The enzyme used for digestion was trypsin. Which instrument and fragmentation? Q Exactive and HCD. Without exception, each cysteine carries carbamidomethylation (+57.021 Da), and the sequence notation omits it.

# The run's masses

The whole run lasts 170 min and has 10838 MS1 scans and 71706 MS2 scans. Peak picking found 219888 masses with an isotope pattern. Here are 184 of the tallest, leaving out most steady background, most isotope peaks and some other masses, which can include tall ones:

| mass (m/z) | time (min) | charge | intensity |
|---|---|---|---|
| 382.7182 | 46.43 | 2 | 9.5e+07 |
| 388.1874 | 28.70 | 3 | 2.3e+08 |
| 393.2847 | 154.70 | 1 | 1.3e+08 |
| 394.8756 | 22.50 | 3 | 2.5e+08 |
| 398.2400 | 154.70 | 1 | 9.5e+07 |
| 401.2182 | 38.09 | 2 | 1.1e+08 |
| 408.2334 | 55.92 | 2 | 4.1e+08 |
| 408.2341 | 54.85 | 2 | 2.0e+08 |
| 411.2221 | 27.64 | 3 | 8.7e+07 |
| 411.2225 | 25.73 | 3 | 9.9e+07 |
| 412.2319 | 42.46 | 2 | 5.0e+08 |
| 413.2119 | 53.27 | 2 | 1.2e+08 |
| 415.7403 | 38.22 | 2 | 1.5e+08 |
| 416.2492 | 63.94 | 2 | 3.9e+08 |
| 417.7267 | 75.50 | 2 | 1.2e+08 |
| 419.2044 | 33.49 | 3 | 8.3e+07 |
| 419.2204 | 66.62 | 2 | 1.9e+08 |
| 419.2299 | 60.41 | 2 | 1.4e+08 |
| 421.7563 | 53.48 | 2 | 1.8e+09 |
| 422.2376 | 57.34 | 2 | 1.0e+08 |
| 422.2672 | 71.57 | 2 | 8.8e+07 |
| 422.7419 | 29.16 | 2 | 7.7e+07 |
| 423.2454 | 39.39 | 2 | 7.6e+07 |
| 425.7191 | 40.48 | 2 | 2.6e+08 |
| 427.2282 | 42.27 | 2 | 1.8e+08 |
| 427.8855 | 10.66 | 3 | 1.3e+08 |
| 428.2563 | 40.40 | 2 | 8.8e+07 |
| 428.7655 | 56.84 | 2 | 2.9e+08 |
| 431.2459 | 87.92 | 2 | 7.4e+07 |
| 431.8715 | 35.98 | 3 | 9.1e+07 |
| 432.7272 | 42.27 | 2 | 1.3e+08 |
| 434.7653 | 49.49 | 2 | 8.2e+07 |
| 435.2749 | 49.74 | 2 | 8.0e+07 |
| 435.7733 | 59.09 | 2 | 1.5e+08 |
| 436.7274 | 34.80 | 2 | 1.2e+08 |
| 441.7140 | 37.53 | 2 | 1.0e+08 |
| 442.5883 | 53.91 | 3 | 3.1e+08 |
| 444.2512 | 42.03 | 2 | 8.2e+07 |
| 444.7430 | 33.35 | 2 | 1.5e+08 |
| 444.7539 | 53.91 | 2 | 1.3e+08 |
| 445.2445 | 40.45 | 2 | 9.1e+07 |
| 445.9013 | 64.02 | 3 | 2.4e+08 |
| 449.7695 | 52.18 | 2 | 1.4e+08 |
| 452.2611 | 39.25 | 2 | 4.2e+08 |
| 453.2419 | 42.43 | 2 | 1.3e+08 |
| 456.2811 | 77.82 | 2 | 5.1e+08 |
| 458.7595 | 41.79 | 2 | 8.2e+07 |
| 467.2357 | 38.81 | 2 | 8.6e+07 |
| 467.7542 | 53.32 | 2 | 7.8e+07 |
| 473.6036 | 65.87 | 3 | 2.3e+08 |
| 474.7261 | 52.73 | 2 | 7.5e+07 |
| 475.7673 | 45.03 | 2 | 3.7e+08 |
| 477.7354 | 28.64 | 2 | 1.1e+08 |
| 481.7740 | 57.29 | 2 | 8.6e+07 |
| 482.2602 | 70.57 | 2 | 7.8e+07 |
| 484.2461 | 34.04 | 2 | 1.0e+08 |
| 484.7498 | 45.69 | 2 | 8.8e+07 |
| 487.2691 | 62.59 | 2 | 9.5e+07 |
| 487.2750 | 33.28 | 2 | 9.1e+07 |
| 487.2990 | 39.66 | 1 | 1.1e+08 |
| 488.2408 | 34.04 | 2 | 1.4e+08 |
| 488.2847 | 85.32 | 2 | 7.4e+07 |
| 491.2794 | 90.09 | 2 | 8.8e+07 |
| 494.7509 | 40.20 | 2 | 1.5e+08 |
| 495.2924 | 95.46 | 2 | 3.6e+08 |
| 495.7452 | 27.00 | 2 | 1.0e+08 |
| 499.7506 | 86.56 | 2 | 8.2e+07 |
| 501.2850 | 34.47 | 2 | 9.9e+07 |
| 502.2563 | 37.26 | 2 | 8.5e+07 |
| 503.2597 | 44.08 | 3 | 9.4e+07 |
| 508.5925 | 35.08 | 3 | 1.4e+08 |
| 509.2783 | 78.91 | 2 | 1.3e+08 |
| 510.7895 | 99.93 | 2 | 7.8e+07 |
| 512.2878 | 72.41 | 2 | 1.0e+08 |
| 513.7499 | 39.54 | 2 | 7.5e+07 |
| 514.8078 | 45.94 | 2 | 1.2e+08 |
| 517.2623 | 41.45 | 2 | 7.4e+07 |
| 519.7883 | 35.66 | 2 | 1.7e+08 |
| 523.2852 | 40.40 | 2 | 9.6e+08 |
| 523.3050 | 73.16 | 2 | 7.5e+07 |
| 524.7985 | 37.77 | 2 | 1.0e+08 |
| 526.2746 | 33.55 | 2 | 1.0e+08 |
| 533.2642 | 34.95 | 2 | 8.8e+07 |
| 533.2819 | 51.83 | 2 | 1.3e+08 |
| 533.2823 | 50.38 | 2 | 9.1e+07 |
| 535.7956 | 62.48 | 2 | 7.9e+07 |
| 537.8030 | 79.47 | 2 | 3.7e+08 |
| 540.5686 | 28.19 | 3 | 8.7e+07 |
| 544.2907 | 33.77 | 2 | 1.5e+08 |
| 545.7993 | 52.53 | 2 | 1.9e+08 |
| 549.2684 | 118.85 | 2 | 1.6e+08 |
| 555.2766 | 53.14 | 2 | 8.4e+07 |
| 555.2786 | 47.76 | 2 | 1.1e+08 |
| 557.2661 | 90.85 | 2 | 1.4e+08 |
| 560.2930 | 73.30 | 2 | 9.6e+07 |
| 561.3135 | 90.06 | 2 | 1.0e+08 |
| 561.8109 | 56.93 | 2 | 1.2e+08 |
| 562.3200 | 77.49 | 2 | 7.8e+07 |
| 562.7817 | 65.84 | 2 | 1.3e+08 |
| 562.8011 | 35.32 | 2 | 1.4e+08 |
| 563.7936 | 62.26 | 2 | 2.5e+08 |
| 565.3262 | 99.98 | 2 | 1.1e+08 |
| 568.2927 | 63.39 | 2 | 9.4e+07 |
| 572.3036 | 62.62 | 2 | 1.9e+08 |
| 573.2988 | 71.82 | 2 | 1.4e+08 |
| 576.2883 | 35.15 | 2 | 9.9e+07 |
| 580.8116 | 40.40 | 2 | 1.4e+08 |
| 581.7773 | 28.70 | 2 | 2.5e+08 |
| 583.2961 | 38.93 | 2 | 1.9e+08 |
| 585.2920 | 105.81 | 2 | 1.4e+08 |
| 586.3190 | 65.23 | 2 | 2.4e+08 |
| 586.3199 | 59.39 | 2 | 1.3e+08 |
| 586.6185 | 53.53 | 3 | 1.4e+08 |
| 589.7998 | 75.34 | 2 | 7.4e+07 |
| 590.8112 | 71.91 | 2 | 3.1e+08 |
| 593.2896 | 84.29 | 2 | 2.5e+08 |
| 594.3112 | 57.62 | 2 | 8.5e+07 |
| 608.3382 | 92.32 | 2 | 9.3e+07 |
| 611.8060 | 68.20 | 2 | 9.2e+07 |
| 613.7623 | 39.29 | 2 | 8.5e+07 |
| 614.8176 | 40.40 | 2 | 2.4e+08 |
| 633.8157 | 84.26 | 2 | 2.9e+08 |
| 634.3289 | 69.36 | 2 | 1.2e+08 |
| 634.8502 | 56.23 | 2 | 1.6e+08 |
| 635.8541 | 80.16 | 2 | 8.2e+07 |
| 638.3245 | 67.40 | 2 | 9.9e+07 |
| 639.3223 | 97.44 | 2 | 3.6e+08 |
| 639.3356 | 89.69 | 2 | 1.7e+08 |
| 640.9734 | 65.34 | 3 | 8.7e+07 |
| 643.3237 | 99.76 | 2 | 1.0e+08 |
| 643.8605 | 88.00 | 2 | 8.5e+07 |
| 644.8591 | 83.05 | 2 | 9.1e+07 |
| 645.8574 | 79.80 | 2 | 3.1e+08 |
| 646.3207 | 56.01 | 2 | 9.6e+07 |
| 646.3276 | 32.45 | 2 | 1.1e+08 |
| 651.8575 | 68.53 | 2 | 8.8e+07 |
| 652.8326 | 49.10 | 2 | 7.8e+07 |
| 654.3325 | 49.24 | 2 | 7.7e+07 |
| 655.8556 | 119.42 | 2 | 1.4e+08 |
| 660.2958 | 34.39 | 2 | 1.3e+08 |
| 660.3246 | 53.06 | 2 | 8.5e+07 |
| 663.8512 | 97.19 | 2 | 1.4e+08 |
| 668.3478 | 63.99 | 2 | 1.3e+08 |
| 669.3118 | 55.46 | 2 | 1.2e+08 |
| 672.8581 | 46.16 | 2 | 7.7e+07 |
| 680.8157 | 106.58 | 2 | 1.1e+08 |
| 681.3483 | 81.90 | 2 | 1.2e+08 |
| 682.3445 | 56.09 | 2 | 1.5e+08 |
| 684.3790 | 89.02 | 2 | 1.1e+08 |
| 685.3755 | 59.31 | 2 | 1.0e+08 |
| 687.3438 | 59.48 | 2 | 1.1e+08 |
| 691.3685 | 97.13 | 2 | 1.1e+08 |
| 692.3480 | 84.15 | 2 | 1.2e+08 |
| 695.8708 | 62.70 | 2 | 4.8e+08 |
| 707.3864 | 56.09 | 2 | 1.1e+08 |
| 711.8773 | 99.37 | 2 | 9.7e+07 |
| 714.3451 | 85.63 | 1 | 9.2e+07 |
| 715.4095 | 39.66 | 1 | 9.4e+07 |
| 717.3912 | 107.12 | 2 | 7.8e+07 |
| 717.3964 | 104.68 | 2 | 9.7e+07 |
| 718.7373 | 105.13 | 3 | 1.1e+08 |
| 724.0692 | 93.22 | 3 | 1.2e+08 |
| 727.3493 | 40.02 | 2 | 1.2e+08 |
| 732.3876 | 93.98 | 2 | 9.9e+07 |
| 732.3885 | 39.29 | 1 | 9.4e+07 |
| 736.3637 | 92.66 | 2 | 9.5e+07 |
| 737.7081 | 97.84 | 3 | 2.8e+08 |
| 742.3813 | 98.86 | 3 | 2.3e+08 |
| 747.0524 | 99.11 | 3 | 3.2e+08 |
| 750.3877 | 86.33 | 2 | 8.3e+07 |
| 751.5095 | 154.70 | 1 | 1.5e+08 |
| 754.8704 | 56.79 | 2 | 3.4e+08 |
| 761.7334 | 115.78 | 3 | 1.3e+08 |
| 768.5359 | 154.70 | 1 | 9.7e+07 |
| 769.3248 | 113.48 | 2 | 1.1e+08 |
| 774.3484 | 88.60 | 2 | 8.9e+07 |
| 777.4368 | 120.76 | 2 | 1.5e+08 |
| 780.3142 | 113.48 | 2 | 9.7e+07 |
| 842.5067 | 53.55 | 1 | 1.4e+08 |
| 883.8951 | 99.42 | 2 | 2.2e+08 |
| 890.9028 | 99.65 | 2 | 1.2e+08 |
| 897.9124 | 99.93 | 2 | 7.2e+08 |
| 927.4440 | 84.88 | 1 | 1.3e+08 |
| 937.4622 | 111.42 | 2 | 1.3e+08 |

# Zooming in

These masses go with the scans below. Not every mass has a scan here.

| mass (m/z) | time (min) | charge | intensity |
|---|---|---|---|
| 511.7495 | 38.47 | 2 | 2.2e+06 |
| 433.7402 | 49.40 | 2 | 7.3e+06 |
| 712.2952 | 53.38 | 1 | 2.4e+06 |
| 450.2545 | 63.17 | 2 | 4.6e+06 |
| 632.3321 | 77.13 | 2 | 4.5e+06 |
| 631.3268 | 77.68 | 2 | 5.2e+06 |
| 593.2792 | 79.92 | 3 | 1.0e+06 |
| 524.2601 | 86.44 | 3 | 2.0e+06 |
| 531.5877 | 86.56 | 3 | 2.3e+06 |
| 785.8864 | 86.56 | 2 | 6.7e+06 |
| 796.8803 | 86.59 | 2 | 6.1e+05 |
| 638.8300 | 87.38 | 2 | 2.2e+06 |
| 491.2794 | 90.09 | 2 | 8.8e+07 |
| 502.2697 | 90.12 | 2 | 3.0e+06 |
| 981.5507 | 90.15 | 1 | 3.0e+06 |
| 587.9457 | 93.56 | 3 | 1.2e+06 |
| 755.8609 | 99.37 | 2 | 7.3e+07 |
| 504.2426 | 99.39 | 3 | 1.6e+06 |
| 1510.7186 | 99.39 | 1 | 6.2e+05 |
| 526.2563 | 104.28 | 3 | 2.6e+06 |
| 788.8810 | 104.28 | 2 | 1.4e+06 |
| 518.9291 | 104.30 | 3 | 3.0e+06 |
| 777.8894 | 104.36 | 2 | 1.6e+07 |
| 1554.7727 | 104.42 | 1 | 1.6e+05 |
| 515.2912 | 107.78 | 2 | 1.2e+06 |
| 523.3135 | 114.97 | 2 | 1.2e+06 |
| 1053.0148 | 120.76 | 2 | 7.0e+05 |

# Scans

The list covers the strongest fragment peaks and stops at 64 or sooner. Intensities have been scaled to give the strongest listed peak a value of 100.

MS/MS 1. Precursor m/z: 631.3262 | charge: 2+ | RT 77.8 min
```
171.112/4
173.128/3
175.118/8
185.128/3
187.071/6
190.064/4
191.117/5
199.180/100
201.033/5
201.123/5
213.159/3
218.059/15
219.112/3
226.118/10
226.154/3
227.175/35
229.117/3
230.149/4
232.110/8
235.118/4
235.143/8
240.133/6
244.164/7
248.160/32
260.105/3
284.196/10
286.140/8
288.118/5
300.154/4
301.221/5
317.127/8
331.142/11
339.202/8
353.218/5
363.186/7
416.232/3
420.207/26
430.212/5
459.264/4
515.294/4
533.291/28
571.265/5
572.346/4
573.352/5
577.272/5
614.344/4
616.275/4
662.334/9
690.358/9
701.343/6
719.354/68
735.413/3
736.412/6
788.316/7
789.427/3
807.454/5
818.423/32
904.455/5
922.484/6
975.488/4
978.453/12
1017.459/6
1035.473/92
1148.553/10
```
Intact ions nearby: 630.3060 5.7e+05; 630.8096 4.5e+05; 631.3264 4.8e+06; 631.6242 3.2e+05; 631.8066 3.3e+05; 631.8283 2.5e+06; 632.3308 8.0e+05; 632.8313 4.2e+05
Peak assignments: y2 +TK = 248.16, y3 +D = 363.19, y4 +G = 420.21, y5 +L = 533.29, y6 +E = 662.33, y7 +G = 719.35, y8 +V = 818.42, y9 +C = 978.45, y10 +G = 1035.47, y11 +L = 1148.55, b2 +LL = 227.18, b3 +G = 284.20, y2-H2O = 230.15, y7-H2O = 701.34, y10-H2O = 1017.46, a2 = 199.18, int LG = 171.11, int GE = 187.07, int GC-CO = 190.06, int GC = 218.06, int CV-CO = 232.11, int CV = 260.11, int VGE = 286.14, int GEL = 300.15, int GCV = 317.13, int LGC = 331.14, int LGCV = 430.21
Possible sequences:
1. LLGCVGELGDTK: 99%

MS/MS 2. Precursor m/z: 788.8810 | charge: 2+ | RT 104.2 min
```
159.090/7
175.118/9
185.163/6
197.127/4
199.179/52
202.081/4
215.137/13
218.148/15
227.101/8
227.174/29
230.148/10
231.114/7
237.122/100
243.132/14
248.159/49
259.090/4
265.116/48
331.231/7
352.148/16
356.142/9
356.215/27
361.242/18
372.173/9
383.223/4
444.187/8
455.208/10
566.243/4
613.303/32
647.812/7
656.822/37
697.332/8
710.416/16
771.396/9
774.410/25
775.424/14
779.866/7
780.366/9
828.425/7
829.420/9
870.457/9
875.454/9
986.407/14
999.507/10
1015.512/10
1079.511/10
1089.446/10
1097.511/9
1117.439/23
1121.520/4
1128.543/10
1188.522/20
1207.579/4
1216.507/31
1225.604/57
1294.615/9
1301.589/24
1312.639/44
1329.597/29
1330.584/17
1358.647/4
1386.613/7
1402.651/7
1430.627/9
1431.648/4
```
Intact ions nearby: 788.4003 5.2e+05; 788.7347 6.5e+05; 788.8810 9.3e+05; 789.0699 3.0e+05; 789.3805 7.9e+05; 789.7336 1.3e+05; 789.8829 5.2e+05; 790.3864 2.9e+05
Peak assignments: no ion series assigned
Possible sequences: no peptide assigned

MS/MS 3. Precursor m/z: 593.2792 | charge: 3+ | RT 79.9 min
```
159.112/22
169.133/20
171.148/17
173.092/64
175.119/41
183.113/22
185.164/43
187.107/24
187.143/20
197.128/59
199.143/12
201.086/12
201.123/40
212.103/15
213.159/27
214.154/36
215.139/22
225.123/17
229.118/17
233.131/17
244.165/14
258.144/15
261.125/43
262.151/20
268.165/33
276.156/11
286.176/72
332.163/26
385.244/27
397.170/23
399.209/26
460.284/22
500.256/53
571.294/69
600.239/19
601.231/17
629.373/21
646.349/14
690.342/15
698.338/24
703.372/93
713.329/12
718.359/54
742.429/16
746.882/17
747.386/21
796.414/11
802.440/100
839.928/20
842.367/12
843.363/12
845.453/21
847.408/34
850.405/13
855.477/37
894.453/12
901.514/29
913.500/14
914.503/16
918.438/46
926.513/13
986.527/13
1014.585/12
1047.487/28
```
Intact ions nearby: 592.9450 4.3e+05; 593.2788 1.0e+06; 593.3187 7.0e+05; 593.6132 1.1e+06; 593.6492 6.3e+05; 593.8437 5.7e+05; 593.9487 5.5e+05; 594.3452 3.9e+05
Peak assignments: y1 +R = 175.12, y2 +S = 262.15, y3 +H = 399.21, y4 +T = 500.26, y5 +A = 571.29, y6 +F = 718.36, y7 +E = 847.41, y8 +A = 918.44, y9 +E = 1047.49, b2-NH3 = 225.12, b4-NH3 = 397.17, b6-H2O = 600.24, b6-NH3 = 601.23, b7-H2O = 713.33, b8-H2O = 842.37, b8-NH3 = 843.36, a2 = 214.15
Possible sequences:
1. QLGDM(ox)GLEAEFATHSR: 99%

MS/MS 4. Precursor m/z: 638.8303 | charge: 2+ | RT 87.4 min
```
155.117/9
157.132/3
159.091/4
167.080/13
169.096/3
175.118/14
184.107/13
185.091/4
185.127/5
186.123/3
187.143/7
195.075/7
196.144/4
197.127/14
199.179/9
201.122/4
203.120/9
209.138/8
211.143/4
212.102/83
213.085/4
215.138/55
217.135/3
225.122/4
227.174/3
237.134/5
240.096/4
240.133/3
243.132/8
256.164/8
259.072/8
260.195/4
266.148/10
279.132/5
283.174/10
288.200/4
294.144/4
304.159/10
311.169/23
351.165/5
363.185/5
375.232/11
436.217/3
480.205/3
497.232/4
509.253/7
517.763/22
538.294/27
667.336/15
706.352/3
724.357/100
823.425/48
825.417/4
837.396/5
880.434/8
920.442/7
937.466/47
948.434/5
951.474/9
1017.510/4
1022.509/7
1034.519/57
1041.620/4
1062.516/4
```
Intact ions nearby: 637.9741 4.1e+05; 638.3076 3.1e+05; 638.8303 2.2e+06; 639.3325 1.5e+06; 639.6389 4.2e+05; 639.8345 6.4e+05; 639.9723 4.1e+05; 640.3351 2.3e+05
Peak assignments: y1 +R = 175.12, y2 +L = 288.20, y3 +S = 375.23, y4 +Y = 538.29, y5 +E = 667.34, y6 +G = 724.36, y7 +V = 823.43, y8 +N = 937.47, y9 +P = 1034.52, y9(2+) = 517.76, b2 +EL = 243.13, y6-H2O = 706.35, y8-NH3 = 920.44, y9-NH3(2+) = 509.25, b2-H2O = 225.12, b4-H2O = 436.22, a2 = 215.14, int PN-CO = 184.11, int SL = 201.12, int LP = 211.14, int PN = 212.10, int PNV = 311.17, int PNVGE = 497.23
Possible sequences:
1. ELPNVGEYSLR: 99%

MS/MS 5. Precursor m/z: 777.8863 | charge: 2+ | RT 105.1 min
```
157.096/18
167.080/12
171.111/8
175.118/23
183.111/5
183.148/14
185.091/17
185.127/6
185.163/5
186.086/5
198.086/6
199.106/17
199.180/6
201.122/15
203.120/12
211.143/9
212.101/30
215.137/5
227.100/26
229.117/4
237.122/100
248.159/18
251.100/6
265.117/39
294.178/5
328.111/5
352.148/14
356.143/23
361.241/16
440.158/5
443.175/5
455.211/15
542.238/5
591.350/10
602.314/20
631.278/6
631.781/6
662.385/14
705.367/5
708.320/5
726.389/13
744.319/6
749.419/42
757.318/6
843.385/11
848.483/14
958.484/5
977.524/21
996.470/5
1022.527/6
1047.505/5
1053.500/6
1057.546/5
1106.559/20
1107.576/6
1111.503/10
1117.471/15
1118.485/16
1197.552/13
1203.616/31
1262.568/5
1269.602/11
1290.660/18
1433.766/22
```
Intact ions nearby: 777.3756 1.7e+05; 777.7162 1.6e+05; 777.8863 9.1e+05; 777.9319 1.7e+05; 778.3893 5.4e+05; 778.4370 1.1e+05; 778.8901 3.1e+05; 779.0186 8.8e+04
Peak assignments: y2 +TK = 248.16, y3 +L = 361.24, y5 +MV = 591.35, y6 +A = 662.39, y7 +S = 749.42, y8 +V = 848.48, y9 +E = 977.52, y10 +E = 1106.56, y11 +P = 1203.62, y11(2+) = 602.31, y12 +S = 1290.66, b2 +TY = 265.12, b3 +S = 352.15, a2 = 237.12, int SP-CO = 157.10, int SP-H2O = 167.08, int SP = 185.09, int PE-CO = 199.11, int EV-CO = 201.12, int LT = 215.14, int PE = 227.10, int EV = 229.12, int YS = 251.10, int PEE = 356.14, int SPEE = 443.18, int PEEV = 455.21, int PEEVS = 542.24
Possible sequences:
1. TYSPEEVSAMVLTK: 99%

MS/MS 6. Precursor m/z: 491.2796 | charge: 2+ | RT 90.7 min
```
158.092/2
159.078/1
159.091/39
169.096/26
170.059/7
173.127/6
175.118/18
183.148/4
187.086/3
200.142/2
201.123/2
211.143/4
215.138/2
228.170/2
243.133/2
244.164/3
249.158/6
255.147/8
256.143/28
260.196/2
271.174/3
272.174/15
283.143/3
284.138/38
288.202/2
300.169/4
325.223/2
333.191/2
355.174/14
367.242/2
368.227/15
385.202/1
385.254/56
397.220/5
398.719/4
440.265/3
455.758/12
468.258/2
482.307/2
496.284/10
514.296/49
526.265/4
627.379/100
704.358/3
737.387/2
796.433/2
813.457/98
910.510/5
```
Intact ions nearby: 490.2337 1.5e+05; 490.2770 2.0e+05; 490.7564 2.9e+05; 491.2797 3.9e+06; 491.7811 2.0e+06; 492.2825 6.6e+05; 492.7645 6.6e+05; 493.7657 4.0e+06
Peak assignments: y1 +R = 175.12, y2 +L = 288.20, y3 +P = 385.25, y4 +E = 514.30, y5 +I = 627.38, y6 +W = 813.46, y7 +P = 910.51, y7(2+) = 455.76, b2 +AP = 169.10, b3 +W = 355.17, b4 +I = 468.26, y1-NH3 = 158.09, y2-NH3 = 271.17, y3-H2O = 367.24, y3-NH3 = 368.23, y4-H2O = 496.28, y6-NH3 = 796.43, y6-NH3(2+) = 398.72, a4 = 440.27, int PL-CO = 183.15, int PL = 211.14, int IE-CO = 215.14, int IE = 243.13, int PW-CO = 256.14, int WI-CO = 272.17, int PW = 284.14, int WI = 300.17, int PWI = 397.22, int PWIE = 526.27, imm W = 159.09
Possible sequences:
1. APWIEPLR: 99%

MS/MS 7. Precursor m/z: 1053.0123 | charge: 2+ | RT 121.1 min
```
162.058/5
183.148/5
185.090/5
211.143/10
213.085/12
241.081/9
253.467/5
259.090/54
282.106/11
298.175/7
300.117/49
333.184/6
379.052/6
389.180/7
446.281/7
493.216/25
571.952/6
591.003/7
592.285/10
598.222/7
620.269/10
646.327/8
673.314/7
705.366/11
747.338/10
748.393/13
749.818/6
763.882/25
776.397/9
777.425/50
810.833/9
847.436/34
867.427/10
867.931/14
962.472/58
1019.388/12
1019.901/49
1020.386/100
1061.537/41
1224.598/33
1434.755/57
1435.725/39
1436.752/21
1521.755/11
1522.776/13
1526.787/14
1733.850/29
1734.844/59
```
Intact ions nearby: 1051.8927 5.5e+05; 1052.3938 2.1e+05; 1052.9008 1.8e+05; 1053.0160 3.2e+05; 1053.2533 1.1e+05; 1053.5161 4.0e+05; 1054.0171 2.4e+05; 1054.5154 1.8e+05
Peak assignments: y3 +TGR = 333.18, y4 +C = 493.22, y5 +V = 592.29, y6 +L = 705.37, y7 +A = 776.40, y8 +A = 847.44, y9 +D = 962.47, y10 +V = 1061.54, y11 +Y = 1224.60, y13 +PL = 1434.76, y14 +S = 1521.76, y16 +PD = 1733.85, y16(2+) = 867.43, b2 +EE = 259.09, b2-H2O = 241.08, int PDS-H2O = 282.11, int SPL = 298.18, int PDS = 300.12, int PDSPLY = 673.31, y16(2+) M+1 = 867.93, y16 M+1 = 1734.84
Possible sequences:
1. EEIPDSPLYVDAALVCTGR: 99%

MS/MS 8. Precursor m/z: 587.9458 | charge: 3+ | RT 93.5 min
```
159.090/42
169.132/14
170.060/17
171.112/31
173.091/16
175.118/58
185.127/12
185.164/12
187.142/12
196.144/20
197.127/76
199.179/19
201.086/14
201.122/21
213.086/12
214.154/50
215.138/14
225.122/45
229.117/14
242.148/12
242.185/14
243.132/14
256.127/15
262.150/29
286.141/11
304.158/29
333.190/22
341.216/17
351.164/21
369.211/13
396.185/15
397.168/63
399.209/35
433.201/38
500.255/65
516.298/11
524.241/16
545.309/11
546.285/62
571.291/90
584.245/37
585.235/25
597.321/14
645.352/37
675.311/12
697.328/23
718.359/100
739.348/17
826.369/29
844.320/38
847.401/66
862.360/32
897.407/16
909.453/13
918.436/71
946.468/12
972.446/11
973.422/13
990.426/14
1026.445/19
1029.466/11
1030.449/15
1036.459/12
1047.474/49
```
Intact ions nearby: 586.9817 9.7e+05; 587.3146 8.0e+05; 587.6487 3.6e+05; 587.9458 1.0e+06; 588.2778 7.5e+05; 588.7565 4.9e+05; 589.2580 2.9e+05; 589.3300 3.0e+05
Against scan 3, this peptide measures about 16.00 Da lighter. Recurring here: that scan's y2, y3, y4, y5, y6, y7, y8 and y9.
Peak assignments: y1 +R = 175.12, y2 +S = 262.15, y3 +H = 399.21, y4 +T = 500.26, y5 +A = 571.29, y6 +F = 718.36, y7 +E = 847.40, y8 +A = 918.44, y9 +E = 1047.47, y9(2+) = 524.24, b2 +QL = 242.15, y9-H2O = 1029.47, y9-NH3 = 1030.45, b2-NH3 = 225.12, b4-H2O = 396.19, b4-NH3 = 397.17, b6-H2O = 584.25, b6-NH3 = 585.24, b7-H2O = 697.33, b8-H2O = 826.37, b9-H2O = 897.41, b10-H2O = 1026.45, a2 = 214.15, int LG = 171.11, int AT = 173.09, int EA = 201.09, int LE-CO = 215.14, int LE = 243.13
Possible sequences:
1. QLGDMGLEAEFATHSR: 99%

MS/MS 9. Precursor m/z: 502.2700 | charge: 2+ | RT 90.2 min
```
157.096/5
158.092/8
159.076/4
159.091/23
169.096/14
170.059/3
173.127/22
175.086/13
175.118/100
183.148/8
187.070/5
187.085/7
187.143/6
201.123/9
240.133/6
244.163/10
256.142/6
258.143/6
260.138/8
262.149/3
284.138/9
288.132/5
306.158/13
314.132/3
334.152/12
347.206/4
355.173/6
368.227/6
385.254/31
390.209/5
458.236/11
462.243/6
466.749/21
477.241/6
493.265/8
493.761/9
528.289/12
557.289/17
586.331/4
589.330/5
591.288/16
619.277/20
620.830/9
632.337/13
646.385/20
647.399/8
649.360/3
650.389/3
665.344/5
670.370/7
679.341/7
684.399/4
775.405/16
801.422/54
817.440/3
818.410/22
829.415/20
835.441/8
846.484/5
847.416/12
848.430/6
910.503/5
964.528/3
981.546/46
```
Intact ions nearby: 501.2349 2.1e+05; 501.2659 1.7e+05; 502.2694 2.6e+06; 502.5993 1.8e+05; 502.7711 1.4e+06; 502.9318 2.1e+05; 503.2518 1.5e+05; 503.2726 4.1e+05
Compared with scan 6, the neutral mass is about 21.98 Da heavier. The peaks in common include that scan's b2, b3, y1 and y3. Shifted by that mass, divided by the ion's charge: that scan's y5 to 649.36, y6 to 835.44, y7(2+) to 466.75.
Peak assignments: y1 +R = 175.12, y3 +PL = 385.25, y5 +IE(na) = 649.36, y6 +W = 835.44, y7(2+) +P = 466.75, b2 +AP = 169.10, b3 +W = 355.17, b5 +IE(na) = 619.28, b7 +PL = 829.42, y1-NH3 = 158.09, y3-NH3 = 368.23, y5-NH3 = 632.34, y6-NH3 = 818.41, y7-NH3(2+) = 458.24, a5 = 591.29, a7 = 801.42, parent-H2O(2+) = 493.27, int PW-CO = 256.14, int PW = 284.14, imm W = 159.09
Possible sequences:
1. APWIEPLR with a sodium ion in place of a proton (+21.982 Da) (unlocalised): 90%

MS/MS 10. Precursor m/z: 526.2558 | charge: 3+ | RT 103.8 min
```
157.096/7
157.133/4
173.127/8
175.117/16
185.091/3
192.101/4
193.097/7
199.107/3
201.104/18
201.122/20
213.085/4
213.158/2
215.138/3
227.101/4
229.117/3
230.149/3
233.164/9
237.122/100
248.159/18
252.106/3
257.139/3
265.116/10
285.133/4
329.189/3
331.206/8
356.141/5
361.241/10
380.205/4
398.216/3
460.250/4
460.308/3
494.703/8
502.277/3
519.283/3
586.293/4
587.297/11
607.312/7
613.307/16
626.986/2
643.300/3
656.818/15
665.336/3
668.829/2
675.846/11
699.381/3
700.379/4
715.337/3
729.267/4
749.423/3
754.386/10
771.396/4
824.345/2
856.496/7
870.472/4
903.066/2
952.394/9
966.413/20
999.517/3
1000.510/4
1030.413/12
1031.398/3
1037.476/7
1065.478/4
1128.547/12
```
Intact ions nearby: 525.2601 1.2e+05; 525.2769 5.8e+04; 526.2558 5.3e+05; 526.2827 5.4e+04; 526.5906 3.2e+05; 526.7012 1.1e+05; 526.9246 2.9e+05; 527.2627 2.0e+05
Compared with scan 5, this peptide measures about 21.99 Da heavier. The peaks in common include scan 5's b2, y2, y3 and y7. Moved by the same mass, divided by the ion's charge: that scan's y9 to 999.52, y10 to 1128.55, y11(2+) to 613.31.
Peak assignments: y2 +TK = 248.16, y3 +L = 361.24, y4 +V = 460.31, y7 +SAM = 749.42, y9 +E(na)V = 999.52, y10 +E = 1128.55, y11(2+) +P = 613.31, y12(2+) +S = 656.82, b2 +TY = 265.12, b6 = 729.27, y2-H2O = 230.15, a2 = 237.12
Possible sequences:
1. TYSPEEVSAMVLTK plus a sodium ion in place of a proton (+21.982 Da), site not determined: 90%

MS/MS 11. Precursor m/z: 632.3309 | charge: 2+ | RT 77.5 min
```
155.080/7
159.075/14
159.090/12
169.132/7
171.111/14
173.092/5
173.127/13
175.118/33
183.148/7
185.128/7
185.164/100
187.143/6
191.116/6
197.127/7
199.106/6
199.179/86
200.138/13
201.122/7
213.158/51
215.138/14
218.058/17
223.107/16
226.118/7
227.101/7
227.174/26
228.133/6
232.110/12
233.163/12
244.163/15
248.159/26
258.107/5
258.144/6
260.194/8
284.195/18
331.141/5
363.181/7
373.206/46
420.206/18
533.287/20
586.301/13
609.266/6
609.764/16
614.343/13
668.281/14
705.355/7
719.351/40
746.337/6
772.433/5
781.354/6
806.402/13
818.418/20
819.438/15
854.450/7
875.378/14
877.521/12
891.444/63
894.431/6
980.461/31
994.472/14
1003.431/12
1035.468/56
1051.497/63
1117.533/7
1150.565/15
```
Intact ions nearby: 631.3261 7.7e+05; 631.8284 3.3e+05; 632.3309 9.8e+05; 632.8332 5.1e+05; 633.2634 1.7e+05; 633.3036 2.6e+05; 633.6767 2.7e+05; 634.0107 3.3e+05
Peak assignments: y2 +TK = 248.16, y3 +D = 363.18, y4 +G = 420.21, y5 +L = 533.29, y7 +GE = 719.35, y8 +V = 818.42, y10 +GC = 1035.47, b2 +LL = 227.17, b3 +G = 284.20, a2 = 199.18, int LGC = 331.14
Possible sequences:
1. LLGCVGELGDTK with an M+2 precursor: 99%

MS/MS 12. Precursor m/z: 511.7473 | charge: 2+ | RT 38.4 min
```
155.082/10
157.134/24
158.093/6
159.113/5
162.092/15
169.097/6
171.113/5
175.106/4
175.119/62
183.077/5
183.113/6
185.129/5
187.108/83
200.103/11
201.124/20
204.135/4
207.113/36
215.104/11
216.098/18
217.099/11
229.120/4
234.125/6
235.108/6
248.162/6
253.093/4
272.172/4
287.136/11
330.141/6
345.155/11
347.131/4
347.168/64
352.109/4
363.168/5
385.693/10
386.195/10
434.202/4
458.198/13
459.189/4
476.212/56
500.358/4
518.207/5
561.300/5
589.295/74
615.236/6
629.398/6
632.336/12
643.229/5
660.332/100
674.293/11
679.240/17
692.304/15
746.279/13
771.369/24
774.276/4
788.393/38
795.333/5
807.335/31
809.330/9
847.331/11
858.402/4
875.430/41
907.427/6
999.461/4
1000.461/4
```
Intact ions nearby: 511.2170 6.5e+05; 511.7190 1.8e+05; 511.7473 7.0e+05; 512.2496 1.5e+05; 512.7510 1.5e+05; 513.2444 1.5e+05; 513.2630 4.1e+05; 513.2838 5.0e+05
Peak assignments: y1 +R = 175.12, y3 +GD = 347.17, y4 +E = 476.21, y5 +L = 589.30, y6 +A = 660.33, y7 +Q = 788.39, y8 +S = 875.43, b2 +FS = 235.11, b3 +Q = 363.17, b4 +A = 434.20, y1-NH3 = 158.09, y3-NH3 = 330.14, y4-H2O = 458.20, y4-NH3 = 459.19, y7-NH3 = 771.37, y7-H2O(2+) = 385.69, y8-NH3 = 858.40, b2-H2O = 217.10, b3-H2O = 345.16, a2 = 207.11, int AL-CO = 157.13, int AL = 185.13, int QA = 200.10, int SQ = 216.10, int SQA = 287.14
Possible sequences:
1. FSQALEGDR: 99%

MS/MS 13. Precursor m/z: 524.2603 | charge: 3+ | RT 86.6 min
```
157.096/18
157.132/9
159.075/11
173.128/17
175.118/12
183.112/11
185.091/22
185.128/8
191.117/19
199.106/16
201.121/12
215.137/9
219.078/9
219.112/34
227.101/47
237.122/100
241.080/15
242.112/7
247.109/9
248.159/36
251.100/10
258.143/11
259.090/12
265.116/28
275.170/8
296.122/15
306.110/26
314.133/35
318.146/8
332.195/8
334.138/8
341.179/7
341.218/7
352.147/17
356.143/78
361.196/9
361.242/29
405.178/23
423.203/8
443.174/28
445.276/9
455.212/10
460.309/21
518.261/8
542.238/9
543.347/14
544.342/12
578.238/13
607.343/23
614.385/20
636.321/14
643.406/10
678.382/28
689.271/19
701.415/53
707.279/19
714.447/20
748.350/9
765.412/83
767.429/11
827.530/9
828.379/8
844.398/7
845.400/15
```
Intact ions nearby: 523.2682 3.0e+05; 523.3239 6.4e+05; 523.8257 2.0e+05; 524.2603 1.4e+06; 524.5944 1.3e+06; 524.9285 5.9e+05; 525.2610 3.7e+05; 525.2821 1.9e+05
Compared with scan 5, the neutral mass is about 16.00 Da heavier. The peaks in common include scan 5's b2, b3, y2 and y3. Moved by the same mass: that scan's y5 to 607.34, y6 to 678.38, y7 to 765.41.
Peak assignments: y2 +TK = 248.16, y3 +L = 361.24, y4 +V = 460.31, y5 +M(ox) = 607.34, y6 +A = 678.38, y7 +S = 765.41, b2 +TY = 265.12, b3 +S = 352.15, b5 +PE = 578.24, b6 +E = 707.28, y5-CH4SO = 543.35, y6-CH4SO = 614.39, y7-CH4SO = 701.42, b3-H2O = 334.14, b6-H2O = 689.27, a2 = 237.12, int VSA = 258.14, int SPE-H2O = 296.12, int SAM(ox) = 306.11, int SPE = 314.13, int AM(ox)V = 318.15, int PEE = 356.14, int VSAM(ox) = 405.18, int SPEE = 443.17, int PEEV = 455.21, int PEEVS = 542.24
Possible sequences:
1. TYSPEEVSAM(ox)VLTK: 99%

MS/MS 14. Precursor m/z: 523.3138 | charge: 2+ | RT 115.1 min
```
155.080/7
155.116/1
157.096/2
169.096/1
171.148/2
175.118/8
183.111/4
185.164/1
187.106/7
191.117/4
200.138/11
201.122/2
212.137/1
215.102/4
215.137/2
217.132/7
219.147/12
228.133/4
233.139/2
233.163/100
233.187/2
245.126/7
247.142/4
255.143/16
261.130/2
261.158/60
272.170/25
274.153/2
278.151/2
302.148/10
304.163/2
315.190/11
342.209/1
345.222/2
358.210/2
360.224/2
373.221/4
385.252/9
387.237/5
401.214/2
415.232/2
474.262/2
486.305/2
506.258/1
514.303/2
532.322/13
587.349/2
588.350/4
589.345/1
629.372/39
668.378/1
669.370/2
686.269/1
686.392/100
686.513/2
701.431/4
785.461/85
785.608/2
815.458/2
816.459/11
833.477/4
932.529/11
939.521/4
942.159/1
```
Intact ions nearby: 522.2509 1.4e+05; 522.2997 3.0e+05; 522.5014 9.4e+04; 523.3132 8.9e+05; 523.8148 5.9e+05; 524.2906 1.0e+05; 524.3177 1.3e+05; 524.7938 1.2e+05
Peak assignments: y1 +R = 175.12, y2 +P = 272.17, y3 +I = 385.25, y4 +F = 532.32, y5 +P = 629.37, y5(2+) = 315.19, y6 +G = 686.39, y7 +V = 785.46, y8 +F = 932.53, b2 +LF = 261.16, b3 +V = 360.22, b5 +GP = 514.30, y2-NH3 = 255.14, y6-NH3 = 669.37, a2 = 233.16, a5 = 486.31, int GP = 155.08, int VG = 157.10, int PF-CO = 217.13, int FV-CO = 219.15, int PF = 245.13, int FV = 247.14, int GPF = 302.15, int FVG = 304.16, int PFI = 358.21, int FVGP = 401.21, int GPFI = 415.23
Possible sequences:
1. LFVGPFIPR: 99%

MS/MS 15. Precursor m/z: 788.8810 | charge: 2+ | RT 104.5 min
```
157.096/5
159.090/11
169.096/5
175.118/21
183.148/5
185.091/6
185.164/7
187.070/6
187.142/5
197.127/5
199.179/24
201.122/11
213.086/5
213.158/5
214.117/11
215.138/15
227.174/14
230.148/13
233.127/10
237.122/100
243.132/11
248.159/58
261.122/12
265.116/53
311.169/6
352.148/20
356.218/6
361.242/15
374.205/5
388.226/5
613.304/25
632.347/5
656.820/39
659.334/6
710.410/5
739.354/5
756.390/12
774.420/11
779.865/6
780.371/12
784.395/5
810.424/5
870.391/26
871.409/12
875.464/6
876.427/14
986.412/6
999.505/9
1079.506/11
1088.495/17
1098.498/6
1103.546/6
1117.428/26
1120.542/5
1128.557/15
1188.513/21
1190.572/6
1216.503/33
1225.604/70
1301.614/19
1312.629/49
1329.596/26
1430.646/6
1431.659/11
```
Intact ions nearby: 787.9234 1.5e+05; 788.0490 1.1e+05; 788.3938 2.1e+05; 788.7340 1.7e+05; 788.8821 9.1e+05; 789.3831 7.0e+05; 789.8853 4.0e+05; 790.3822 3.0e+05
Same neutral mass as scan 10, at another charge. The peaks in common include scan 10's b2, y2, y3, y9, y10, y11(2+) and y12(2+).
Peak assignments: y2 +TK = 248.16, y3 +L = 361.24, y9 = 999.51, y10 +E = 1128.56, y11 +P = 1225.60, y11(2+) = 613.30, y12 +S = 1312.63, y12(2+) = 656.82, b2 +TY = 265.12, b3 +S = 352.15, b9 = 986.41, b10 +M = 1117.43, b11 +V = 1216.50, b12 +L = 1329.60, b13 +T = 1430.65, y2-H2O = 230.15, a2 = 237.12, a11 = 1188.51, parent-H2O(2+) = 779.87, parent-NH3(2+) = 780.37, int SP-CO = 157.10, int SP = 185.09, int VL-CO = 185.16, int LT-CO = 187.14, int LT-H2O = 197.13, int VL = 213.16, int LT = 215.14
Possible sequences:
1. TYSPEEVSAMVLTK and a sodium ion in place of a proton (+21.982 Da), position not fixed by the fragments: 90%

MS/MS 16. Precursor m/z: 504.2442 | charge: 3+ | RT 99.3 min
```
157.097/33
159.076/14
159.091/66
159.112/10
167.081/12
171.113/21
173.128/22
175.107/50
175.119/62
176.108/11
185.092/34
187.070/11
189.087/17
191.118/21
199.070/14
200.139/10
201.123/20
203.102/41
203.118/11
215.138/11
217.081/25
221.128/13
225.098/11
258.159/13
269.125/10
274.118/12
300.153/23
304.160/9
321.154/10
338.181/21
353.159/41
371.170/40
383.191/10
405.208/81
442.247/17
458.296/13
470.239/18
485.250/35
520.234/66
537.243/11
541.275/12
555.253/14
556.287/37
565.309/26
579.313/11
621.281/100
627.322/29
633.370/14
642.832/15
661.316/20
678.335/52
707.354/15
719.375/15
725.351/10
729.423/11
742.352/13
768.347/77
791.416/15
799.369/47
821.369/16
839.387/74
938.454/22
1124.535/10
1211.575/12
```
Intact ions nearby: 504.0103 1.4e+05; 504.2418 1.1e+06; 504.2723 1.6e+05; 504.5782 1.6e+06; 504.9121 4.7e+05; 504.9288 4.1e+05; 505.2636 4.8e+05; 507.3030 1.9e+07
Peak assignments: y1 +R = 175.12, y2 +E = 304.16, y4 +ES = 520.23, y5 +T = 621.28, y6 +F = 768.35, y7 +A = 839.39, y8 +V = 938.45, y9 +W = 1124.54, y10 +S = 1211.58, b2 +TT = 203.10, b3 +P = 300.15, y7-H2O = 821.37, b2-H2O = 185.09, b5-H2O = 555.25, a2 = 175.11, int VA = 171.11, int ES-CO = 189.09, int ES-H2O = 199.07, int ES = 217.08, int SW = 274.12, int PSW-H2O = 353.16, int PSW = 371.17, int PSWV = 470.24, int PSWVA = 541.28, imm W = 159.09
Possible sequences:
1. TTPSWVAFTESER: 99%

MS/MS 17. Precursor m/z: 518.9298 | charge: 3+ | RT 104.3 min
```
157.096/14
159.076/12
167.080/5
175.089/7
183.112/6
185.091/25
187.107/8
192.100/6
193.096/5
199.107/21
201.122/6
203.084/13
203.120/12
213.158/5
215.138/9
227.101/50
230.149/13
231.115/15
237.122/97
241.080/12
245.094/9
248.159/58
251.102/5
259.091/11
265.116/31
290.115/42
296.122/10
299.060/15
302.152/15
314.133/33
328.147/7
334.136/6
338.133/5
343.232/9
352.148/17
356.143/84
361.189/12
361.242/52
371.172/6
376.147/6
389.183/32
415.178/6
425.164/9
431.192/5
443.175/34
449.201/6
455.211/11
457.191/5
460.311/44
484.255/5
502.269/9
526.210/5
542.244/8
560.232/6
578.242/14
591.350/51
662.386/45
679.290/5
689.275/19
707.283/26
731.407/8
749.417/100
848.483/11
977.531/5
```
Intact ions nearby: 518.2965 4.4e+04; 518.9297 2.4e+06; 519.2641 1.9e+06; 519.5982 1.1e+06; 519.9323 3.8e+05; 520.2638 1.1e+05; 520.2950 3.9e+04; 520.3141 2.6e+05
Same neutral mass as scan 5, in a different charge state. Recurring here: that scan's b3, y2, y3, y5, y6, y7, y8 and y9.
Peak assignments: y2 +TK = 248.16, y3 +L = 361.24, y4 +V = 460.31, y5 +M = 591.35, y6 +A = 662.39, y7 +S = 749.42, y8 +V = 848.48, y9 +E = 977.53, b2 +TY = 265.12, b3 +S = 352.15, b4 +P = 449.20, b5 +E = 578.24, b6 +E = 707.28, y2-H2O = 230.15, y3-H2O = 343.23, y7-H2O = 731.41, b3-H2O = 334.14, b4-H2O = 431.19, b5-H2O = 560.23, b6-H2O = 689.28, a2 = 237.12, a6 = 679.29, int SP-CO = 157.10, int SA = 159.08, int SP-H2O = 167.08, int AM-CO = 175.09, int SP = 185.09, int VS = 187.11, int PE-CO = 199.11, int AM = 203.08, int MV-CO = 203.12, int VL = 213.16, int LT = 215.14, int PE = 227.10, int MV = 231.12, int EE-H2O = 241.08, int YS = 251.10, int EE = 259.09, int SAM = 290.12, int SPE-H2O = 296.12, int AMV = 302.15, int SPE = 314.13, int PEE-H2O = 338.13, int PEE = 356.14, int VSAM = 389.18, int SPEE = 443.18, int PEEV = 455.21, int PEEVS = 542.24
Possible sequences:
1. TYSPEEVSAMVLTK: 99%

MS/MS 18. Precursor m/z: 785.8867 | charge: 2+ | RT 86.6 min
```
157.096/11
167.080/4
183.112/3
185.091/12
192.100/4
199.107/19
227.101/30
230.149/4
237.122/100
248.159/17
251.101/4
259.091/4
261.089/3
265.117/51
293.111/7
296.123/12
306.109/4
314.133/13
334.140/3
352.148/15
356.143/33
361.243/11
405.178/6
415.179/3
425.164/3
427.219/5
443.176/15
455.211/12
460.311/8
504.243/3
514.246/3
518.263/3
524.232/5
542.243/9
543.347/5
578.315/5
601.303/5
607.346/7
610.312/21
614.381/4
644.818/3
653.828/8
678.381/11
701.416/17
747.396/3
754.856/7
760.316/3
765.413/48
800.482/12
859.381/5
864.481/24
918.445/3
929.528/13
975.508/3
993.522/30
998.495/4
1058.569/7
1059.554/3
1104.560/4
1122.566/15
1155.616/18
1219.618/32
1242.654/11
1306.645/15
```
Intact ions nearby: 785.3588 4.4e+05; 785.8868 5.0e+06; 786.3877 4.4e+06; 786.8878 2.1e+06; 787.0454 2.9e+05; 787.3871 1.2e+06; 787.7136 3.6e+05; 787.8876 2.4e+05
The same neutral mass as scan 13, at another charge and at about the same time. Shared peaks include that scan's b2, b3, y2, y3, y4, y5, y6 and y7.
Peak assignments: y2 +TK = 248.16, y3 +L = 361.24, y4 +V = 460.31, y5 +M(ox) = 607.35, y6 +A = 678.38, y7 +S = 765.41, y8 +V = 864.48, y9 +E = 993.52, y10 +E = 1122.57, y11 +P = 1219.62, y11(2+) = 610.31, y12 +S = 1306.65, y12(2+) = 653.83, b2 +TY = 265.12, b3 +S = 352.15, y2-H2O = 230.15, y5-CH4SO = 543.35, y6-CH4SO = 614.38, y7-CH4SO = 701.42, y7-H2O = 747.40, y8-CH4SO = 800.48, y9-CH4SO = 929.53, y9-H2O = 975.51, y10-CH4SO = 1058.57, y10-H2O = 1104.56, y11-CH4SO = 1155.62, y11-CH4SO(2+) = 578.32, y11-H2O(2+) = 601.30, y12-CH4SO = 1242.65, y12-H2O(2+) = 644.82, b3-H2O = 334.14, a2 = 237.12, int SP-CO = 157.10, int SP-H2O = 167.08, int SP = 185.09, int PE-CO = 199.11, int PE = 227.10, int YS = 251.10, int EE = 259.09, int SPE-H2O = 296.12, int SAM(ox) = 306.11, int SPE = 314.13, int PEE = 356.14, int VSAM(ox) = 405.18, int SPEE = 443.18, int PEEV = 455.21, int PEEVS = 542.24
Possible sequences:
1. TYSPEEVSAM(ox)VLTK: 99%

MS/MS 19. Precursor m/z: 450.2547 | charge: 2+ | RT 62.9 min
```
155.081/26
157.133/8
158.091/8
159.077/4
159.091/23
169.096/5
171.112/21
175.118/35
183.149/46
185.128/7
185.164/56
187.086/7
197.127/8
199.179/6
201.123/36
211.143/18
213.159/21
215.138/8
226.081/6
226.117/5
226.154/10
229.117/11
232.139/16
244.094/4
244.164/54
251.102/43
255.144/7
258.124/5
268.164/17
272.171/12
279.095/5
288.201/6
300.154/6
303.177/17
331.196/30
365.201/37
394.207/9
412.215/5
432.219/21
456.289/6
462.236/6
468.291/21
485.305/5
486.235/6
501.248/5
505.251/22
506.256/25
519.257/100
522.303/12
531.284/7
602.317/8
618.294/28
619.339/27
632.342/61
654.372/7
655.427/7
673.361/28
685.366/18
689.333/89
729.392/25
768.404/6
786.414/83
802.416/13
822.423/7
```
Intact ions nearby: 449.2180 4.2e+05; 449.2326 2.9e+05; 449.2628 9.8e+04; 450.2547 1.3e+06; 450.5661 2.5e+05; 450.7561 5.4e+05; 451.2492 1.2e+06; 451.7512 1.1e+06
Peak assignments: y2 +PK = 244.16, y3 +S = 331.20, y4 +M = 462.24, y5 +G = 519.26, y6 +L = 632.34, y7 +P = 729.39, y7(2+) = 365.20, y8 +G = 786.41, b2 +IG = 171.11, b3 +P = 268.16, y2-H2O = 226.15, y5-H2O = 501.25, y8-H2O = 768.40, int PLGMS = 486.24
Possible sequences:
1. IGPLGMSPK: 98%

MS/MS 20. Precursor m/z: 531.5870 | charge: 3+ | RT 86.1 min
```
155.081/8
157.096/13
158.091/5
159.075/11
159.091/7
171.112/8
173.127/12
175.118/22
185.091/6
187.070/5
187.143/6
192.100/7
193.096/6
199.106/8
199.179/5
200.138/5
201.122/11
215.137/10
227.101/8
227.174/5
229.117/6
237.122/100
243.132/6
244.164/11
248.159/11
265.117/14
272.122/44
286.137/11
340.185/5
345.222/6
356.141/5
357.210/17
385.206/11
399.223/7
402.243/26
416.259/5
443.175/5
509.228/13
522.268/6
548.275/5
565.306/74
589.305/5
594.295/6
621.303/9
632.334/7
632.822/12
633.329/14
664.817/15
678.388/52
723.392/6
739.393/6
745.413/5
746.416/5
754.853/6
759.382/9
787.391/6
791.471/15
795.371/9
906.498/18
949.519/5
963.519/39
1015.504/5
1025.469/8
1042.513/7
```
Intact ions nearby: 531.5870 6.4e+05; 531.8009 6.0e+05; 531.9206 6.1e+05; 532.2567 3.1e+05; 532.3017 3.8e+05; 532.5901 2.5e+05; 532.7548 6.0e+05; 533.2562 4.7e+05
Peak assignments: y2 +TK = 248.16, y6 = 678.39, y9 +E(na)VS = 1015.50, y11(2+) +PE = 621.30, y12(2+) +S = 664.82, b2 +TY = 265.12, y11-CH4SO(2+) = 589.31, y12-CH4SO(2+) = 632.82, a2 = 237.12, y12-CH4SO(2+) M+1 = 633.33
Possible sequences:
1. TYSPEEVSAM(ox)VLTK with a sodium ion in place of a proton (+21.982 Da); the site is not settled: 40%

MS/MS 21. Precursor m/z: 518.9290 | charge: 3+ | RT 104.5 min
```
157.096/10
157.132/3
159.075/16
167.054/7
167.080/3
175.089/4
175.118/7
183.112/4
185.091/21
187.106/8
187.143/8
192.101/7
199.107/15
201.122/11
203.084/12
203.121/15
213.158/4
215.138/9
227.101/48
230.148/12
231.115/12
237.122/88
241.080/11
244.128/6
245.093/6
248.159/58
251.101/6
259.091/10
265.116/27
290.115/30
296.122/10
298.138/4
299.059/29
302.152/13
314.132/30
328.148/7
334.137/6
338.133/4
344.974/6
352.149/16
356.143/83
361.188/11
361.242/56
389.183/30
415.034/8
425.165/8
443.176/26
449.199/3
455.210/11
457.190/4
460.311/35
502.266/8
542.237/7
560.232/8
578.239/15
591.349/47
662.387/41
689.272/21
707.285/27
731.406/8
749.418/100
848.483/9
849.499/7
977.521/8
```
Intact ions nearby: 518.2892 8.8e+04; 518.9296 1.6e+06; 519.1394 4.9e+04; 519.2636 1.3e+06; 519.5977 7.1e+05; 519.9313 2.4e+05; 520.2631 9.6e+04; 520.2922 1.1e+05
The same precursor as scan 17 and at about the same time. Shared peaks include that scan's y2, y3, y4, y5, y6, y7, y8 and y9.
Peak assignments: y2 +TK = 248.16, y3 +L = 361.24, y4 +V = 460.31, y5 +M = 591.35, y6 +A = 662.39, y7 +S = 749.42, y8 +V = 848.48, y9 +E = 977.52, b2 +TY = 265.12, b3 +S = 352.15, b4 +P = 449.20, b5 +E = 578.24, b6 +E = 707.29, y2-H2O = 230.15, y7-H2O = 731.41, b3-H2O = 334.14, b5-H2O = 560.23, b6-H2O = 689.27, a2 = 237.12, int SP-CO = 157.10, int SA = 159.08, int SP-H2O = 167.08, int AM-CO = 175.09, int SP = 185.09, int VS = 187.11, int LT-CO = 187.14, int PE-CO = 199.11, int AM = 203.08, int MV-CO = 203.12, int VL = 213.16, int LT = 215.14, int PE = 227.10, int MV = 231.12, int EE-H2O = 241.08, int YS = 251.10, int EE = 259.09, int SAM = 290.12, int SPE-H2O = 296.12, int AMV = 302.15, int SPE = 314.13, int PEE-H2O = 338.13, int PEE = 356.14, int VSAM = 389.18, int SPEE = 443.18, int PEEV = 455.21
Possible sequences:
1. TYSPEEVSAMVLTK: 99%

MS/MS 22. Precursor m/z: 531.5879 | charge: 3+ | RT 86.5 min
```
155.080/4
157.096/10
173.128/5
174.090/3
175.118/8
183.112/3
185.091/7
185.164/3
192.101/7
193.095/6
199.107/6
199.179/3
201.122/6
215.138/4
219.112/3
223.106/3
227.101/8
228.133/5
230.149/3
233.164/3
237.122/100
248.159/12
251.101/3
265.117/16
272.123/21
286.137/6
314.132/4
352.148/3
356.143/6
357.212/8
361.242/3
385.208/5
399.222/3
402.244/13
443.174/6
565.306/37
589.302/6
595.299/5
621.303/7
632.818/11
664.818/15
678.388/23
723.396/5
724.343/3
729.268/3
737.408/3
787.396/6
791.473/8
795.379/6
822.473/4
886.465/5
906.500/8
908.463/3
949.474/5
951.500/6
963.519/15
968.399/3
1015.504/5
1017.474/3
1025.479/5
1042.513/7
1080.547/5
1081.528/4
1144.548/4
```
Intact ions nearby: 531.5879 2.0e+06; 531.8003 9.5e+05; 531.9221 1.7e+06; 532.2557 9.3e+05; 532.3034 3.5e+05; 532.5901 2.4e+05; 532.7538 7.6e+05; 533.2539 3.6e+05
Relative to scan 15, this peptide measures about 15.99 Da heavier. The peaks in common include that scan's b2, b3, y2 and y3. Moved by the same mass, divided by the ion's charge: that scan's y9 to 1015.50, y10 to 1144.55, y11(2+) to 621.30, y12(2+) to 664.82.
Peak assignments: y2 +TK = 248.16, y3 +L = 361.24, y9 = 1015.50, y10 +E = 1144.55, y11(2+) +P = 621.30, y12(2+) +S = 664.82, b2 +TY = 265.12, b3 +S = 352.15, b6 +PEE(na) = 729.27, y2-H2O = 230.15, y9-CH4SO = 951.50, y10-CH4SO = 1080.55, y11-CH4SO(2+) = 589.30, y12-CH4SO(2+) = 632.82, b9-H2O = 968.40, a2 = 237.12, int SPE = 314.13
Possible sequences:
1. TYSPEEVSAM(ox)VLTK with a sodium ion in place of a proton (+21.982 Da) (unlocalised): 90%

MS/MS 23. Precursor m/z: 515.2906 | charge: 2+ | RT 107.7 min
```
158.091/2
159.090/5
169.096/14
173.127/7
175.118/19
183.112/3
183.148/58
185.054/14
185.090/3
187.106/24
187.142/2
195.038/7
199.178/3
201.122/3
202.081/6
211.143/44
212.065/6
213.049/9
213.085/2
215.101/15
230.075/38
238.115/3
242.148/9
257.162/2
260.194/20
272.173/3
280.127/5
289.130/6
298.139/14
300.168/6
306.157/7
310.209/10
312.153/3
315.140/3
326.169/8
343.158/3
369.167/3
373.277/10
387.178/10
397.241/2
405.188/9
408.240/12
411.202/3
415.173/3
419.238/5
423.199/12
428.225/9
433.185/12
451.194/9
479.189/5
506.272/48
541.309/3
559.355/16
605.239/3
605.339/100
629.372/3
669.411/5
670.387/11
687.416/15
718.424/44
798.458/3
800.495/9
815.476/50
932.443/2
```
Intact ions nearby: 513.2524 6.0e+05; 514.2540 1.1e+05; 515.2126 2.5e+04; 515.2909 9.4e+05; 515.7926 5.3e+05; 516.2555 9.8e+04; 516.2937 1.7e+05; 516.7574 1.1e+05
Peak assignments: y1 +R = 175.12, y2 +M = 306.16, y3 +L = 419.24, y4 +S = 506.27, y5 +V = 605.34, y6 +L = 718.42, y7 +P = 815.48, y7(2+) = 408.24, b2 +VD = 215.10, b3 +P = 312.15, y1-NH3 = 158.09, y2-NH3 = 289.13, a2 = 187.11, int SL-CO = 173.13, int SL-H2O = 183.11, int PL-CO = 183.15, int DP-CO = 185.09, int SL = 201.12, int PL = 211.14, int DP = 213.09, int PLV = 310.21, int DPL = 326.17, int PLVS = 397.24
Possible sequences:
1. VDPLVSLMR: 99%

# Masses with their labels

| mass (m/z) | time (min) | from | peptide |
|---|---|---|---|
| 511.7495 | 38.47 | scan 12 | FSQALEGDR |
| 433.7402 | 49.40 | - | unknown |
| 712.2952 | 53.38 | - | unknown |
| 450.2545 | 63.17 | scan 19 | IGPLGMSPK |
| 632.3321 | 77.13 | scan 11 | LLGCVGELGDTK with an M+2 precursor |
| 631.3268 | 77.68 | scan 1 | LLGCVGELGDTK |
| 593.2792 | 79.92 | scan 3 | QLGDM(ox)GLEAEFATHSR |
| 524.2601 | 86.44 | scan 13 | TYSPEEVSAM(ox)VLTK |
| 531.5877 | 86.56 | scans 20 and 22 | TYSPEEVSAM(ox)VLTK, carrying a sodium ion in place of a proton (+21.982 Da) at an undetermined site |
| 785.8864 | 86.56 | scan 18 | TYSPEEVSAM(ox)VLTK |
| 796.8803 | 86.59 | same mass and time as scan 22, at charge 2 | TYSPEEVSAM(ox)VLTK plus a sodium ion in place of a proton (+21.982 Da), site not determined |
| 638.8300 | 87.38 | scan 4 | ELPNVGEYSLR |
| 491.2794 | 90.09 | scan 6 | APWIEPLR |
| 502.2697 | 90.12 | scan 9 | APWIEPLR with a sodium ion in place of a proton (+21.982 Da) (unlocalised) |
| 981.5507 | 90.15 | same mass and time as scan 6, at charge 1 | APWIEPLR |
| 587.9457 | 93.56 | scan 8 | QLGDMGLEAEFATHSR |
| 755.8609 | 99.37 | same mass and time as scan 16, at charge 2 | TTPSWVAFTESER |
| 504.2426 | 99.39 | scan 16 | TTPSWVAFTESER |
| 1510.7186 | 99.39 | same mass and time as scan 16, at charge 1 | TTPSWVAFTESER |
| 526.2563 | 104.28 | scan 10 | TYSPEEVSAMVLTK plus a sodium ion in place of a proton (+21.982 Da), site not determined |
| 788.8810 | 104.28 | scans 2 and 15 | TYSPEEVSAMVLTK, carrying a sodium ion in place of a proton (+21.982 Da) at an undetermined site |
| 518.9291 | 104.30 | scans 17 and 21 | TYSPEEVSAMVLTK |
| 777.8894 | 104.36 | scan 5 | TYSPEEVSAMVLTK |
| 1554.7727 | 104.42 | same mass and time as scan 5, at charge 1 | TYSPEEVSAMVLTK |
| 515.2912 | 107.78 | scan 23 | VDPLVSLMR |
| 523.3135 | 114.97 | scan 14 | LFVGPFIPR |
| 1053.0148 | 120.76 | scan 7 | EEIPDSPLYVDAALVCTGR |